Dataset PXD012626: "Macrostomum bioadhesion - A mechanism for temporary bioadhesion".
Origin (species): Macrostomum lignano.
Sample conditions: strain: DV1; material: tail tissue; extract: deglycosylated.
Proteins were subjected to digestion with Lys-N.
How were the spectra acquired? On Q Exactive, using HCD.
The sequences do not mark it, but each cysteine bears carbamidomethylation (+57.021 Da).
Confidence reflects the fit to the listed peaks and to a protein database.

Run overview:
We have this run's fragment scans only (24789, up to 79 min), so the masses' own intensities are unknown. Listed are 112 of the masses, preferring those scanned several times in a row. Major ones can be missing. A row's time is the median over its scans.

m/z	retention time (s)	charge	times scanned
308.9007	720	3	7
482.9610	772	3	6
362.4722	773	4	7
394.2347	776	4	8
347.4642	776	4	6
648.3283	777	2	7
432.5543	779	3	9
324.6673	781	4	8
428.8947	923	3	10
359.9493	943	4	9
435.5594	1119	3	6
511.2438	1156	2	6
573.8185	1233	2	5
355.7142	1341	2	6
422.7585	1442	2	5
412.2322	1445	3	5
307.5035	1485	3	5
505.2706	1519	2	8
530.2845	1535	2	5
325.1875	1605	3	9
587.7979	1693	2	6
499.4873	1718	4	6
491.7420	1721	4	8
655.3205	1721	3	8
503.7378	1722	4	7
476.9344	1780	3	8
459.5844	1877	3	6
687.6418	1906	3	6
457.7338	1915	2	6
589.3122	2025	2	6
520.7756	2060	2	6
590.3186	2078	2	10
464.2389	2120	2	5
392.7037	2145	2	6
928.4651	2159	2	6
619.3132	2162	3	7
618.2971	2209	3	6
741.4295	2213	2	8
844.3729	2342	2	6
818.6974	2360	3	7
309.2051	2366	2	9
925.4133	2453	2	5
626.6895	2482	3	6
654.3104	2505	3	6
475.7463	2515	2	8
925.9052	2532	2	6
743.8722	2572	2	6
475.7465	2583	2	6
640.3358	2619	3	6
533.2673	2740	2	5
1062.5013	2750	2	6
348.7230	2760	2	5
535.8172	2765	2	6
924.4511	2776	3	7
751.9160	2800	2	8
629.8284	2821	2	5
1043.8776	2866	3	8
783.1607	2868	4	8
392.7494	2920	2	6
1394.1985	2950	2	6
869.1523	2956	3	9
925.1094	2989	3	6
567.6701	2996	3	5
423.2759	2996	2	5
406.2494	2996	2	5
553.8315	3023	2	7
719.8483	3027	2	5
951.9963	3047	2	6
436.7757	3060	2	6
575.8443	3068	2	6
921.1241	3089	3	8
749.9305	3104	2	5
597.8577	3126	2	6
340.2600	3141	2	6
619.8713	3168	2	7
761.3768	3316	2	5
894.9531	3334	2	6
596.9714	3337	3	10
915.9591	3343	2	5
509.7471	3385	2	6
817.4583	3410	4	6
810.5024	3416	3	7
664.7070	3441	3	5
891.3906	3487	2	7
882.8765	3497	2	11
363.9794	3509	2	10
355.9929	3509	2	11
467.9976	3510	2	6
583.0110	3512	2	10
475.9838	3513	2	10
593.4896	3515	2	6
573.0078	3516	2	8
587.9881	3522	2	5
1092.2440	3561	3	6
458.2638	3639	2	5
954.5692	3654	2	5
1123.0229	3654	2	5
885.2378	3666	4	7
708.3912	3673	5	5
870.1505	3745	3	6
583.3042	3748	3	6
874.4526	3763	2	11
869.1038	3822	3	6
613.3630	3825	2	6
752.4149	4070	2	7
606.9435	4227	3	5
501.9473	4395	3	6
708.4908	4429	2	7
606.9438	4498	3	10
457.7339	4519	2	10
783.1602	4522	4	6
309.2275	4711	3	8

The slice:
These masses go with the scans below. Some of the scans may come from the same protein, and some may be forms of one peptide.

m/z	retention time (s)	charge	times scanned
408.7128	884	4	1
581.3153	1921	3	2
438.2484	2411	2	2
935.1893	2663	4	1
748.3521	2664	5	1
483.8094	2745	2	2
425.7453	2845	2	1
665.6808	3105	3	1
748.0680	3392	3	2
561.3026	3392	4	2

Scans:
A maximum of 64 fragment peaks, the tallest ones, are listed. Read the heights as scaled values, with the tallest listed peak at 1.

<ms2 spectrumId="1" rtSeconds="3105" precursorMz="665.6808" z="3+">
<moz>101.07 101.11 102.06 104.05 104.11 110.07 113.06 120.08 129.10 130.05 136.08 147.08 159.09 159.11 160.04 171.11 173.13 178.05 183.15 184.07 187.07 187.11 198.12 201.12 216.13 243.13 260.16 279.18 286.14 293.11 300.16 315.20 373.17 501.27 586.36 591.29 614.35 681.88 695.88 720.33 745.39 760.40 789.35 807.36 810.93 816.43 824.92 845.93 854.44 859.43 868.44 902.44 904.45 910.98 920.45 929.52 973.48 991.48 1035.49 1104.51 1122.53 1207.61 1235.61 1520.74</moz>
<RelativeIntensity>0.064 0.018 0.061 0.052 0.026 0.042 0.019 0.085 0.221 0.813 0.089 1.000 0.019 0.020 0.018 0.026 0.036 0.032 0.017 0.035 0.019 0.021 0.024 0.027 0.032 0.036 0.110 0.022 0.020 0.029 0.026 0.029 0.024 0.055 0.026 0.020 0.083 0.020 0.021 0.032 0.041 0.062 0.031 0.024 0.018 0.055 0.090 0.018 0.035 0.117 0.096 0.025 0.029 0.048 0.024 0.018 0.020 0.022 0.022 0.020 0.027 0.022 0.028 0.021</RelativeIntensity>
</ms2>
Interpretation: KSVGEIMAIGRTFEESLQ
How sure: 0.99
Ion assignments: y1 = 147.08, y2 = 260.16, b2 = 216.13, b3 = 315.20, b5 = 501.27, b6 = 614.35, b7 = 745.39, b8 = 816.43, b9 = 929.52, b13^2+ = 695.88, b14^2+ = 760.40, b15^2+ = 824.92, b16^2+ = 868.44, y1-17 = 130.05, y2-17 = 243.13, y8-18 = 991.48, b2-18 = 198.12, b16-18^2+ = 859.43, a1 = 101.11, a6 = 586.36, int. SV-28 = 159.11, int. IG = 171.11, int. SL-28 = 173.13, int. GE = 187.07, int. SV = 187.11, int. SL = 201.12, int. VGE = 286.14, int. GEI = 300.16, int. SVGE = 373.17, imm Q = 101.07, imm E = 102.06, imm M = 104.05, imm F = 120.08

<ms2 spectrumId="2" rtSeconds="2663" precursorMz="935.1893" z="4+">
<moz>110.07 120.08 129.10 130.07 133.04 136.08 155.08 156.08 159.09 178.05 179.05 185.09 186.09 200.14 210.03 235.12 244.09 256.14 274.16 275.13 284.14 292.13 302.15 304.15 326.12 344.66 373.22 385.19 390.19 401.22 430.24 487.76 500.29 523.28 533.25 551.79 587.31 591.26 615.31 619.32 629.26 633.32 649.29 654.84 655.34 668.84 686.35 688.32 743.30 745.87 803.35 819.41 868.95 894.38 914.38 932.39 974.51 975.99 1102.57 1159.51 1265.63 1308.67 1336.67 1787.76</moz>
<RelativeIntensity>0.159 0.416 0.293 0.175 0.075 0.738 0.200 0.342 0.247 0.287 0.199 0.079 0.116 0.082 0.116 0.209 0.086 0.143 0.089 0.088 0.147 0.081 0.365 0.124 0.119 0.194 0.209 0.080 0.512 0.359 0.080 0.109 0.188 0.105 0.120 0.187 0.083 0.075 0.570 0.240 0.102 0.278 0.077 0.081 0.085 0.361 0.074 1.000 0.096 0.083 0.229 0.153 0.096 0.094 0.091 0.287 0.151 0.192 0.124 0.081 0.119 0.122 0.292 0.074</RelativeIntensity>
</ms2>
Interpretation: KFRQEVADAGYAPGFVVDPWTEDNIEDPSNPHH
How sure: 0.99
Ion assignments: y1 = 156.08, y3 = 390.19, y5 = 591.26, y6 = 688.32, y6^2+ = 344.66, y7 = 803.35, y8 = 932.39, y10 = 1159.51, y15 = 1787.76, y15^2+ = 894.38, b7^2+ = 430.24, b8 = 974.51, b8^2+ = 487.76, b9^2+ = 523.28, b10 = 1102.57, b10^2+ = 551.79, b11 = 1265.63, b11^2+ = 633.32, b12 = 1336.67, b12^2+ = 668.84, b14^2+ = 745.87, b15^2+ = 819.41, b16^2+ = 868.95, b18^2+ = 975.99, y2-18 = 275.13, y8-18 = 914.38, y11-17^2+ = 629.26, a12 = 1308.67, int. PG = 155.08, int. PS = 185.09, int. PH = 235.12, int. DAG = 244.09, int. PW-28 = 256.14, int. PW = 284.14, int. AGY = 292.13, int. PGF = 302.15, int. PWT = 385.19, int. PGFV = 401.22, int. PGFVV = 500.29, int. PSNPH = 533.25, int. PGFVVD = 615.31, int. PWTEDN = 743.30, imm H = 110.07, imm F = 120.08, imm Y = 136.08, imm W = 159.09

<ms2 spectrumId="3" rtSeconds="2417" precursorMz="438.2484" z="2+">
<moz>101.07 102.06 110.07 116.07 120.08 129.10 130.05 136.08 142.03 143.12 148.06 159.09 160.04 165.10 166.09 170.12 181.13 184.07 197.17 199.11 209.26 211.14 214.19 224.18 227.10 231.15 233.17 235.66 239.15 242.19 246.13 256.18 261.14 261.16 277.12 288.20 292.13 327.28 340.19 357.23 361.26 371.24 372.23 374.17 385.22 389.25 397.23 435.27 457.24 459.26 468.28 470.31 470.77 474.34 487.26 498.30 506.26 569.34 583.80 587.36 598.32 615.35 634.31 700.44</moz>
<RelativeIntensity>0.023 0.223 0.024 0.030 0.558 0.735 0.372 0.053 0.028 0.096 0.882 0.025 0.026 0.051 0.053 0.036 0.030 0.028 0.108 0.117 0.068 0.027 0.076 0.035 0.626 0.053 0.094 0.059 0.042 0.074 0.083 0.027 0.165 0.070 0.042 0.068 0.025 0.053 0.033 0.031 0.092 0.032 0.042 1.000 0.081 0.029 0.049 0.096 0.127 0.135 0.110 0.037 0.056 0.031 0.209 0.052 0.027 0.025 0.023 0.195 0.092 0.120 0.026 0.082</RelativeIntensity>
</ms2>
Interpretation: KIPEFLE
How sure: 0.99
Ion assignments: y1 = 148.06, y2 = 261.14, y5 = 634.31, b2 = 242.19, b4 = 468.28, b5 = 615.35, y1-18 = 130.05, b2-18 = 224.18, b5-17 = 598.32, a2 = 214.19, a5 = 587.36, int. IPE = 340.19, int. PEF = 374.17, int. IPEF = 487.26, imm E = 102.06, imm F = 120.08

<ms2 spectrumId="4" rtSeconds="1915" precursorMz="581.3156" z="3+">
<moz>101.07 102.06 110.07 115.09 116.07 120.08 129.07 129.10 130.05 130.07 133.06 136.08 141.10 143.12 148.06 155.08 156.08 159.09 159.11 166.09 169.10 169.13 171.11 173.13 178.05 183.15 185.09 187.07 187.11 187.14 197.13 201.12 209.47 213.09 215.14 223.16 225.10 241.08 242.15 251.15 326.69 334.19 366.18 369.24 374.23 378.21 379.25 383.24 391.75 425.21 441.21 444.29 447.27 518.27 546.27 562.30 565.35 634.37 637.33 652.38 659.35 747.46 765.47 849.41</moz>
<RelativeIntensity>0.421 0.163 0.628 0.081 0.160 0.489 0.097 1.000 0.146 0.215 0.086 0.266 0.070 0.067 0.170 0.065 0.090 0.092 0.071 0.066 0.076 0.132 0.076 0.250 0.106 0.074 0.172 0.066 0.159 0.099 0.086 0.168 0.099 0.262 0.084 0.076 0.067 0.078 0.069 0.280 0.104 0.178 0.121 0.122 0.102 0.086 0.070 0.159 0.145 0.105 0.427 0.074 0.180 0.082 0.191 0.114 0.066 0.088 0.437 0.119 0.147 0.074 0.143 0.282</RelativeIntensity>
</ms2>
Interpretation: KIHSVSLQPDPVHLDG
How sure: 0.90
Ion assignments: y4 = 441.21, y6 = 637.33, y8 = 849.41, y8^2+ = 425.21, b3 = 379.25, b5 = 565.35, b6 = 652.38, b6^2+ = 326.69, b7 = 765.47, b7^2+ = 383.24, b8^2+ = 447.27, b6-18 = 634.37, b7-18 = 747.46, b7-18^2+ = 374.23, int. PVH = 334.19, int. HLD = 366.18, int. PDPVH = 546.27, int. PVHLD = 562.30, int. PDPVHL = 659.35, imm Q = 101.07, imm H = 110.07

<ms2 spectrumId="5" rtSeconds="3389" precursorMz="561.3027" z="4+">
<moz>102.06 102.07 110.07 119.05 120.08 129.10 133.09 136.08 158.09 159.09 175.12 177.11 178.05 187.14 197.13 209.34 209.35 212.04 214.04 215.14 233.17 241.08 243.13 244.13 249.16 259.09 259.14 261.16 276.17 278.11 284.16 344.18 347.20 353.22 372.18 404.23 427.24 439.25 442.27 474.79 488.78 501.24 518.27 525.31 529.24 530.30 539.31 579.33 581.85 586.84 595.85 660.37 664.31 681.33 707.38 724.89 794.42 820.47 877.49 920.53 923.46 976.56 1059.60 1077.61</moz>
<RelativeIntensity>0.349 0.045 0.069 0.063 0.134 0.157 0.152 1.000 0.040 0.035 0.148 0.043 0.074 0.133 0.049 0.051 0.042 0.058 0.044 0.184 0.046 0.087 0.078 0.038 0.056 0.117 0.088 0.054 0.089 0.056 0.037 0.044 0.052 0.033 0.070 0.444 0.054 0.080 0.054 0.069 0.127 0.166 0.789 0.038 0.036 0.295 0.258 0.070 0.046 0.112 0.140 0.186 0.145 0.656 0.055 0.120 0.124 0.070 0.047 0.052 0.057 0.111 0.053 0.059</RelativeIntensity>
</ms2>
Interpretation: KDVVHQLGVTLEELYNGATR
How sure: 0.99
Ion assignments: y1 = 175.12, y2 = 276.17, y3 = 347.20, y4 = 404.23, y5 = 518.27, y6 = 681.33, y7 = 794.42, y8 = 923.46, b2 = 244.13, b4 = 442.27, b5 = 579.33, b6 = 707.38, b7 = 820.47, b8 = 877.49, b8^2+ = 439.25, b9 = 976.56, b9^2+ = 488.78, b10 = 1077.61, b10^2+ = 539.31, b11^2+ = 595.85, b12^2+ = 660.37, b13^2+ = 724.89, y1-17 = 158.09, y2-17 = 259.14, y5-17 = 501.24, y6-17 = 664.31, b10-18 = 1059.60, b10-18^2+ = 530.30, b11-18^2+ = 586.84, int. TL-28 = 187.14, int. TL-18 = 197.13, int. TL = 215.14, int. EE-18 = 241.08, int. LE = 243.13, int. EE = 259.09, int. YN = 278.11, int. TLE = 344.18, int. LEE = 372.18, imm E = 102.06, imm H = 110.07, imm Y = 136.08

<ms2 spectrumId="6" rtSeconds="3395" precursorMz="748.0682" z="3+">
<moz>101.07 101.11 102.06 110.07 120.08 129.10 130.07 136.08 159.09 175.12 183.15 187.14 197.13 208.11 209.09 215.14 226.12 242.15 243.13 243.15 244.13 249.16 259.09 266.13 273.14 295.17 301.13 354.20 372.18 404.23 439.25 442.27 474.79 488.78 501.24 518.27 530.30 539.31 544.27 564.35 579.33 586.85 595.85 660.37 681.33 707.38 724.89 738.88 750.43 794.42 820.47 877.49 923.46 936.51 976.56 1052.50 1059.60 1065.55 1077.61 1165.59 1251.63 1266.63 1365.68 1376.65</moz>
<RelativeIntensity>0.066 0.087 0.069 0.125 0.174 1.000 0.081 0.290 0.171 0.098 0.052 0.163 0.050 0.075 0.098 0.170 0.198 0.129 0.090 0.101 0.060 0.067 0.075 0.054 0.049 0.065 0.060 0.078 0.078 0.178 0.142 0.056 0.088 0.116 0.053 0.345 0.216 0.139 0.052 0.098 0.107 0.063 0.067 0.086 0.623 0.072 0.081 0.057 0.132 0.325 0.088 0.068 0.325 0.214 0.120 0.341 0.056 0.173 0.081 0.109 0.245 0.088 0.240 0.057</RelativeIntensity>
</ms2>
Same neutral mass as scan 5, at another charge and at about the same time. Shared peaks include scan 5's b12^2+, b13^2+, y1, y4, y5, y6, y7 and y8.
Interpretation: KDVVHQLGVTLEELYNGATR
How sure: 0.99
Ion assignments: y1 = 175.12, y4 = 404.23, y5 = 518.27, y6 = 681.33, y7 = 794.42, y8 = 923.46, y9 = 1052.50, y10 = 1165.59, y11 = 1266.63, b2 = 244.13, b4 = 442.27, b5 = 579.33, b6 = 707.38, b6^2+ = 354.20, b7 = 820.47, b8 = 877.49, b8^2+ = 439.25, b9 = 976.56, b9^2+ = 488.78, b10 = 1077.61, b10^2+ = 539.31, b11^2+ = 595.85, b12^2+ = 660.37, b13^2+ = 724.89, y5-17 = 501.24, b2-18 = 226.12, b10-18 = 1059.60, b10-18^2+ = 530.30, b11-18^2+ = 586.85, a1 = 101.11, int. TL-28 = 187.14, int. TL-18 = 197.13, int. TL = 215.14, int. QL = 242.15, int. LE = 243.13, int. EE = 259.09, int. HQ = 266.13, int. LEE = 372.18, imm Q = 101.07, imm E = 102.06, imm H = 110.07, imm Y = 136.08

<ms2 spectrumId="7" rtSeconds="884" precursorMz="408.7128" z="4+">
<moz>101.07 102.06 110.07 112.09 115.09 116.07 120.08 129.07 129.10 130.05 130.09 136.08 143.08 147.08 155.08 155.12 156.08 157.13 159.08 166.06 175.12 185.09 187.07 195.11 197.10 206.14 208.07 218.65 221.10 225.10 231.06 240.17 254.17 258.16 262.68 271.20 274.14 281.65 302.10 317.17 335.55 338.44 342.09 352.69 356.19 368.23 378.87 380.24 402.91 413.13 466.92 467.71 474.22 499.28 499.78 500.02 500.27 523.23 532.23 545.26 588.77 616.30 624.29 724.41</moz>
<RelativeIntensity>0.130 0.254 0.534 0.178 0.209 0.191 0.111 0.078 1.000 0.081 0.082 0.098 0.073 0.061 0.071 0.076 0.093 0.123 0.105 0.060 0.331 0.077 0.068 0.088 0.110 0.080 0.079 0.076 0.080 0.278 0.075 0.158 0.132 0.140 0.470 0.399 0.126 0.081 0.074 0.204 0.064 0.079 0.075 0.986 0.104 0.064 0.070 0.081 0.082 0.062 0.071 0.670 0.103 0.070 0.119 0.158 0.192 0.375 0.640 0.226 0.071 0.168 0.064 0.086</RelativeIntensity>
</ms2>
Interpretation: KKQALEDDAAACRR
How sure: 0.99
Ion assignments: y1 = 175.12, y4^2+ = 281.65, y5^2+ = 317.17, y6^2+ = 352.69, y8^2+ = 467.71, y9^2+ = 532.23, y10^2+ = 588.77, y11^2+ = 624.29, b2^2+ = 129.10, y3-17 = 474.22, y4-17 = 545.26, y5-17 = 616.30, y9-18^2+ = 523.23, b2-17 = 240.17, b3-17 = 368.23, int. AA-28 = 115.09, int. AA = 143.08, int. DA-28 = 159.08, int. DA = 187.07, int. DD = 231.06, int. DDA = 302.10, imm Q = 101.07, imm E = 102.06, imm R-17 = 112.09

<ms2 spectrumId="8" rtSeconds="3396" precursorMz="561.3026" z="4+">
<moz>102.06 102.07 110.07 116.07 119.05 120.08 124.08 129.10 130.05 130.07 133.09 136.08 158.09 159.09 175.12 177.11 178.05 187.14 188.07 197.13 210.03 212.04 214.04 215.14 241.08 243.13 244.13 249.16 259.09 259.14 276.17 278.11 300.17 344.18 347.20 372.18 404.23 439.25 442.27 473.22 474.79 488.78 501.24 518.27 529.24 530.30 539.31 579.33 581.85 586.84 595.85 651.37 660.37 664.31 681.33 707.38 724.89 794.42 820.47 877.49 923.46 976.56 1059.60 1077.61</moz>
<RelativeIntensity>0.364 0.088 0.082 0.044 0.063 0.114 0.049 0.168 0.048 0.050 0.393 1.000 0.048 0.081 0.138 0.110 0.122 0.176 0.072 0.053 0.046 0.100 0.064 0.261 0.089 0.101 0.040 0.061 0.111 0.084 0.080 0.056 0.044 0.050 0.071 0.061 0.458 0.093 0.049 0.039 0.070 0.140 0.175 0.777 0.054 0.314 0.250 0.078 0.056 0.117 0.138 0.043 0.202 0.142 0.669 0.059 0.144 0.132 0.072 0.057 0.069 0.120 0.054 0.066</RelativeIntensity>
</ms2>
Same precursor as scan 5 and at about the same time. The peaks in common include scan 5's y1, y2, y3, y4, y5, y6, y7 and y8.
Interpretation: KDVVHQLGVTLEELYNGATR
How sure: 0.99
Ion assignments: y1 = 175.12, y2 = 276.17, y3 = 347.20, y4 = 404.23, y5 = 518.27, y6 = 681.33, y7 = 794.42, y8 = 923.46, b2 = 244.13, b4 = 442.27, b5 = 579.33, b6 = 707.38, b7 = 820.47, b8 = 877.49, b8^2+ = 439.25, b9 = 976.56, b9^2+ = 488.78, b10 = 1077.61, b10^2+ = 539.31, b11^2+ = 595.85, b12^2+ = 660.37, b13^2+ = 724.89, y1-17 = 158.09, y2-17 = 259.14, y5-17 = 501.24, y6-17 = 664.31, b10-18 = 1059.60, b10-18^2+ = 530.30, b11-18^2+ = 586.84, b12-18^2+ = 651.37, int. TL-28 = 187.14, int. TL-18 = 197.13, int. TL = 215.14, int. EE-18 = 241.08, int. LE = 243.13, int. EE = 259.09, int. YN = 278.11, int. TLE = 344.18, int. LEE = 372.18, int. TLEE = 473.22, imm E = 102.06, imm H = 110.07, imm Y = 136.08

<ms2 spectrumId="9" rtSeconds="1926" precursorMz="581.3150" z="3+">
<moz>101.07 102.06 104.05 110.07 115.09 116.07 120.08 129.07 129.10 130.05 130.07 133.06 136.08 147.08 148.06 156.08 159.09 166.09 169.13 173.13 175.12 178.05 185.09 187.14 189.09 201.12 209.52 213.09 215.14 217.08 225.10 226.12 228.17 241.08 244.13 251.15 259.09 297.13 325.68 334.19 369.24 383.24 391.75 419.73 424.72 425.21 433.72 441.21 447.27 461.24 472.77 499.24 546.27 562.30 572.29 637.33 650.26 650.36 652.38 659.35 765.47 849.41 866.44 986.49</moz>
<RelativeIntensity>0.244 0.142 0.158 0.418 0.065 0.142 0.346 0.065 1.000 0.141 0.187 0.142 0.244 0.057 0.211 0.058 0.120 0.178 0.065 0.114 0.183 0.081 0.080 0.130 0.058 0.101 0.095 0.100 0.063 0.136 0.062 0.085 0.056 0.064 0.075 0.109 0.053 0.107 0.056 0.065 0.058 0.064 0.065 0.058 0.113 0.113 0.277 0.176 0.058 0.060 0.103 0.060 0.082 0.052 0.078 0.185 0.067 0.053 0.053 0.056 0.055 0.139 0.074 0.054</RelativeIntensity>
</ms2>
The same precursor as scan 4 and at about the same time. The peaks in common include scan 4's b6, b7, b7^2+, b8^2+, y4, y6, y8 and y8^2+.
Interpretation: KIHSVSLQPDPVHLDG
How sure: 0.90
Ion assignments: y4 = 441.21, y6 = 637.33, y8 = 849.41, y8^2+ = 425.21, b6 = 652.38, b7 = 765.47, b7^2+ = 383.24, b8^2+ = 447.27, imm Q = 101.07, imm H = 110.07

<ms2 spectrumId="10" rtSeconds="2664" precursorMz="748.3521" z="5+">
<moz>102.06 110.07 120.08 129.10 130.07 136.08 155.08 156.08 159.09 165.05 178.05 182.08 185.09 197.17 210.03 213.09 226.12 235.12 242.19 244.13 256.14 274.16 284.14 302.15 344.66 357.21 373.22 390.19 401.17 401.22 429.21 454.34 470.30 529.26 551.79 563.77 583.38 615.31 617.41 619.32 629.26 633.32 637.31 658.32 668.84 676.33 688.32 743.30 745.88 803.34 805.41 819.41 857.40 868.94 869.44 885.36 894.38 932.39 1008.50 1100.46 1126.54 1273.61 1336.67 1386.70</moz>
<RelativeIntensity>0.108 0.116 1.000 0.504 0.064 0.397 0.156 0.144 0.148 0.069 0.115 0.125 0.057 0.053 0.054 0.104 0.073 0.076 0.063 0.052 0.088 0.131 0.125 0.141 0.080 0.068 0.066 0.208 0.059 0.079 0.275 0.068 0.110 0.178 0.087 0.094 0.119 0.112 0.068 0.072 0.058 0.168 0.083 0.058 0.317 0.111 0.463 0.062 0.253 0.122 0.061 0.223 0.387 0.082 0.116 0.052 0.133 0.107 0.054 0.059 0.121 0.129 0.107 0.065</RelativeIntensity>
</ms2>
The same neutral mass as scan 2, in a different charge state and at about the same time. Recurring here: that scan's b16^2+, y1, y3, y6, y6^2+, y7, y8 and y15^2+.
Interpretation: KFRQEVADAGYAPGFVVDPWTEDNIEDPSNPHH
How sure: 0.90
Ion assignments: y1 = 156.08, y3 = 390.19, y6 = 688.32, y6^2+ = 344.66, y7 = 803.34, y8 = 932.39, y15^2+ = 894.38, b10^2+ = 551.79, b11^2+ = 633.32, b12 = 1336.67, b12^2+ = 668.84, b14^2+ = 745.88, b15^2+ = 819.41, b16^2+ = 868.94, y11-17^2+ = 629.26, int. PG = 155.08, int. PS = 185.09, int. DP = 213.09, int. APG = 226.12, int. PH = 235.12, int. PW-28 = 256.14, int. PW = 284.14, int. PGF = 302.15, int. PGFV = 401.22, int. PGFVVD = 615.31, int. PWTEDN = 743.30, imm E = 102.06, imm H = 110.07, imm F = 120.08, imm Y = 136.08, imm W = 159.09, b16^2+ isotope = 869.44

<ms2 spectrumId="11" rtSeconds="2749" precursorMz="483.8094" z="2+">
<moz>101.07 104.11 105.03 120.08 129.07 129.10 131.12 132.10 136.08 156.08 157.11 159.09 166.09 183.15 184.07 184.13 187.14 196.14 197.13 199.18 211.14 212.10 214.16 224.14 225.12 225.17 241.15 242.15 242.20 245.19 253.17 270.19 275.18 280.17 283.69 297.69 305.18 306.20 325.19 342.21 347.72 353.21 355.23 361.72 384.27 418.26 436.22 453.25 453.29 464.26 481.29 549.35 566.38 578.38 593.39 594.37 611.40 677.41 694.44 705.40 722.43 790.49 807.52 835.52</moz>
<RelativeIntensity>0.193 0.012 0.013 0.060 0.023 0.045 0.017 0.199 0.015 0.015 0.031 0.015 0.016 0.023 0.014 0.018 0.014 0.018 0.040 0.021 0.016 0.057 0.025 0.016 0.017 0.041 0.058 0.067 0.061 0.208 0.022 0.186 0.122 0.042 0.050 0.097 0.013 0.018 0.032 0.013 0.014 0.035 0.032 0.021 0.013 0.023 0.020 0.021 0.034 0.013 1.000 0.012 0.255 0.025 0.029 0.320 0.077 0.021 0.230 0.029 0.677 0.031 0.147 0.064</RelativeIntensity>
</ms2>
Interpretation: PAVANRLIL
How sure: 0.30
Ion assignments: y1 = 132.10, y2 = 245.19, b5 = 453.25, b6^2+ = 305.18, b7 = 722.43, b7^2+ = 361.72, b8 = 835.52, b8^2+ = 418.26, b5-17 = 436.22, b7-17 = 705.40, b7-17^2+ = 353.21, a7 = 694.44, a8 = 807.52, int. AVA = 242.15

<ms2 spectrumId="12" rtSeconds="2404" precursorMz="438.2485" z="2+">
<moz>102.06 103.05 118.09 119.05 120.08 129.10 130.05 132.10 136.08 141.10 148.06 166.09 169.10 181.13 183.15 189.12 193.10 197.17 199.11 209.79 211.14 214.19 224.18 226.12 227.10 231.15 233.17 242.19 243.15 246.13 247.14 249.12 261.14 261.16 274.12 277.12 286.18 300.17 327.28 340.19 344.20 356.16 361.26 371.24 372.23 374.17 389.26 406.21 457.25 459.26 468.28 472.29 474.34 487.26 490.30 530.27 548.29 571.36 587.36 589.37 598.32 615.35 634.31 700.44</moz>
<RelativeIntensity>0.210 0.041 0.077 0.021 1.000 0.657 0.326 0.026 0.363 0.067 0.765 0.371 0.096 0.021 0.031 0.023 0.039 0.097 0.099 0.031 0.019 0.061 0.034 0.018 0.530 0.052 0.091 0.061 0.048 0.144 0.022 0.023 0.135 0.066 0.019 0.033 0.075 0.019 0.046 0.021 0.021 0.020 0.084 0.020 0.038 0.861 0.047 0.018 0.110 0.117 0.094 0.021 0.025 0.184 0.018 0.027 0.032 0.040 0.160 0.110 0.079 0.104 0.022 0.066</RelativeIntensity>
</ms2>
The same precursor as scan 3 and at about the same time. Recurring here: that scan's b2, b4, b5, y1, y2 and y5.
Interpretation: KIPEFLE
How sure: 0.98
Ion assignments: y1 = 148.06, y2 = 261.14, y5 = 634.31, b2 = 242.19, b4 = 468.28, b5 = 615.35, y1-18 = 130.05, b2-18 = 224.18, b5-17 = 598.32, a2 = 214.19, a5 = 587.36, int. IPE = 340.19, int. PEF-18 = 356.16, int. PEF = 374.17, int. IPEF = 487.26, imm E = 102.06, imm F = 120.08

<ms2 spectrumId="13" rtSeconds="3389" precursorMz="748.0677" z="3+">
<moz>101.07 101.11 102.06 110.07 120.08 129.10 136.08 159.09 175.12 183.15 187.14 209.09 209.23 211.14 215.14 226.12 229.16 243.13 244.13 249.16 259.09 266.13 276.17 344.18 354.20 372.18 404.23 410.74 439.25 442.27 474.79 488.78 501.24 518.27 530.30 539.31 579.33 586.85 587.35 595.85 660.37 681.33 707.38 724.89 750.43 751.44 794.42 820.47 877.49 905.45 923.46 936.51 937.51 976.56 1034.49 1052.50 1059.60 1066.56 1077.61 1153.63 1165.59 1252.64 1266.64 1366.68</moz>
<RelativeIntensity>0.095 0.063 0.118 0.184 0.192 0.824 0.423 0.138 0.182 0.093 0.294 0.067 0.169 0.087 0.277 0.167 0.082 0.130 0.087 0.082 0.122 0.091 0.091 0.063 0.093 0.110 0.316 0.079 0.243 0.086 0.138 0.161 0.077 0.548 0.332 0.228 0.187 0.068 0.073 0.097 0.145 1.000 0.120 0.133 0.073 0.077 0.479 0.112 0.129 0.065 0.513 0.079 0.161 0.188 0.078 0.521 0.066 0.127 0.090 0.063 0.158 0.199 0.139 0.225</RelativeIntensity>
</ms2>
Same neutral mass as scan 8, in a different charge state and at about the same time. Shared peaks include that scan's b13^2+, y1, y2, y4, y5, y6, y7 and y8.
Interpretation: KDVVHQLGVTLEELYNGATR
How sure: 0.99
Ion assignments: y1 = 175.12, y2 = 276.17, y4 = 404.23, y5 = 518.27, y6 = 681.33, y7 = 794.42, y8 = 923.46, y9 = 1052.50, y10 = 1165.59, y11 = 1266.64, b2 = 244.13, b4 = 442.27, b5 = 579.33, b6 = 707.38, b6^2+ = 354.20, b7 = 820.47, b7^2+ = 410.74, b8 = 877.49, b8^2+ = 439.25, b9 = 976.56, b9^2+ = 488.78, b10 = 1077.61, b10^2+ = 539.31, b11^2+ = 595.85, b12^2+ = 660.37, b13^2+ = 724.89, y5-17 = 501.24, y8-18 = 905.45, y9-18 = 1034.49, b2-18 = 226.12, b10-18 = 1059.60, b10-18^2+ = 530.30, a1 = 101.11, int. TL-28 = 187.14, int. TL = 215.14, int. LE = 243.13, int. EE = 259.09, int. HQ = 266.13, int. TLE = 344.18, int. LEE = 372.18, imm Q = 101.07, imm E = 102.06, imm H = 110.07, imm Y = 136.08

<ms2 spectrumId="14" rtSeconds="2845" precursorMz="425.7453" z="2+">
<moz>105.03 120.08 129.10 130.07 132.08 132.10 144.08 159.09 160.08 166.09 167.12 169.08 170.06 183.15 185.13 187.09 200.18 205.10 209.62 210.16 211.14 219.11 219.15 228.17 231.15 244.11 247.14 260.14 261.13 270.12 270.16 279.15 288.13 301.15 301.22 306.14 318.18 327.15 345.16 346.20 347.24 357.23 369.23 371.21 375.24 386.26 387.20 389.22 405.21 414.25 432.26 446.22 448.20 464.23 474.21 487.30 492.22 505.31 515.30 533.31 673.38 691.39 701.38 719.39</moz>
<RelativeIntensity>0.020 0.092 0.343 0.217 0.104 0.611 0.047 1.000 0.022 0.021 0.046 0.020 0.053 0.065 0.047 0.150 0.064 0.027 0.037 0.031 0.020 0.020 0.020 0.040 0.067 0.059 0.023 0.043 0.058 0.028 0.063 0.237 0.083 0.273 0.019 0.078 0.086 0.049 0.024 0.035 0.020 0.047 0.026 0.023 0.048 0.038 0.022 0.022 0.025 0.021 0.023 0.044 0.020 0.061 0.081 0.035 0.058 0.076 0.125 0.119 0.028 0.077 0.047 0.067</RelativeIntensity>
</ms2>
Interpretation: KVFGTWL
How sure: 0.99
Ion assignments: y1 = 132.10, y2 = 318.18, b2 = 228.17, b3 = 375.24, b4 = 432.26, b5 = 533.31, b6 = 719.39, b2-18 = 210.16, b2-17 = 211.14, b3-18 = 357.23, b4-18 = 414.25, b5-18 = 515.30, b6-18 = 701.38, a2 = 200.18, a3 = 347.24, a5 = 505.31, a6 = 691.39, int. FG = 205.10, int. VF-28 = 219.15, int. VF = 247.14, int. TW-28 = 260.14, int. TW-18 = 270.12, int. TW = 288.13, int. FGT = 306.14, int. GTW-18 = 327.15, int. GTW = 345.16, int. VFGT = 405.21, int. FGTW = 492.22, imm F = 120.08, imm W = 159.09

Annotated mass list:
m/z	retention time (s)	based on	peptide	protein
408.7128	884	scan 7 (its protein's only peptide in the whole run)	KKQALEDDAAACRR	Dynein heavy chain 5, axonemal (A0A1I8I555) (rests on one peptide)
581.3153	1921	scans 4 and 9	KIHSVSLQPDPVHLDG	ML domain-containing protein (A0A1I8JM66)
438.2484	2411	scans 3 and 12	KIPEFLE	ML domain-containing protein (A0A1I8JM66)
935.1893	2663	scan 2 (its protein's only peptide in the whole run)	KFRQEVADAGYAPGFVVDPWTEDNIEDPSNPHH	Transporter (A0A1I8H343) (rests on one peptide)
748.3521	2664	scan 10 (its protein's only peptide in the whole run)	KFRQEVADAGYAPGFVVDPWTEDNIEDPSNPHH	Transporter (A0A1I8H343) (rests on one peptide)
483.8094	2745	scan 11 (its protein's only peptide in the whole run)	PAVANRLIL (only a guess)	SAM domain-containing protein (A0A1I8FLP2), if the peptide is right (rests on one peptide)
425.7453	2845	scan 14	KVFGTWL	ML domain-containing protein (A0A1I8JM66)
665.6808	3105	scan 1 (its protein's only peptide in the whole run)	KSVGEIMAIGRTFEESLQ	Carbamoyl phosphate synthase arginine-specific large chain (A0A267E8J7) (rests on one peptide)
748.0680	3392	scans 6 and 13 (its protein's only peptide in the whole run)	KDVVHQLGVTLEELYNGATR	DnaJ homolog subfamily A member 1 (A0A267FJQ0) (rests on one peptide)
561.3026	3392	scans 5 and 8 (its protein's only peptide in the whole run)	KDVVHQLGVTLEELYNGATR	DnaJ homolog subfamily A member 1 (A0A267FJQ0) (rests on one peptide)

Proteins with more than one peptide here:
- Scans 3, 4, 9, 12 and 14: 3 peptides of ML domain-containing protein (A0A1I8JM66). These scans cover residues 1987-2002, 2031-2037 and 2096-2102 of its 2574 residues.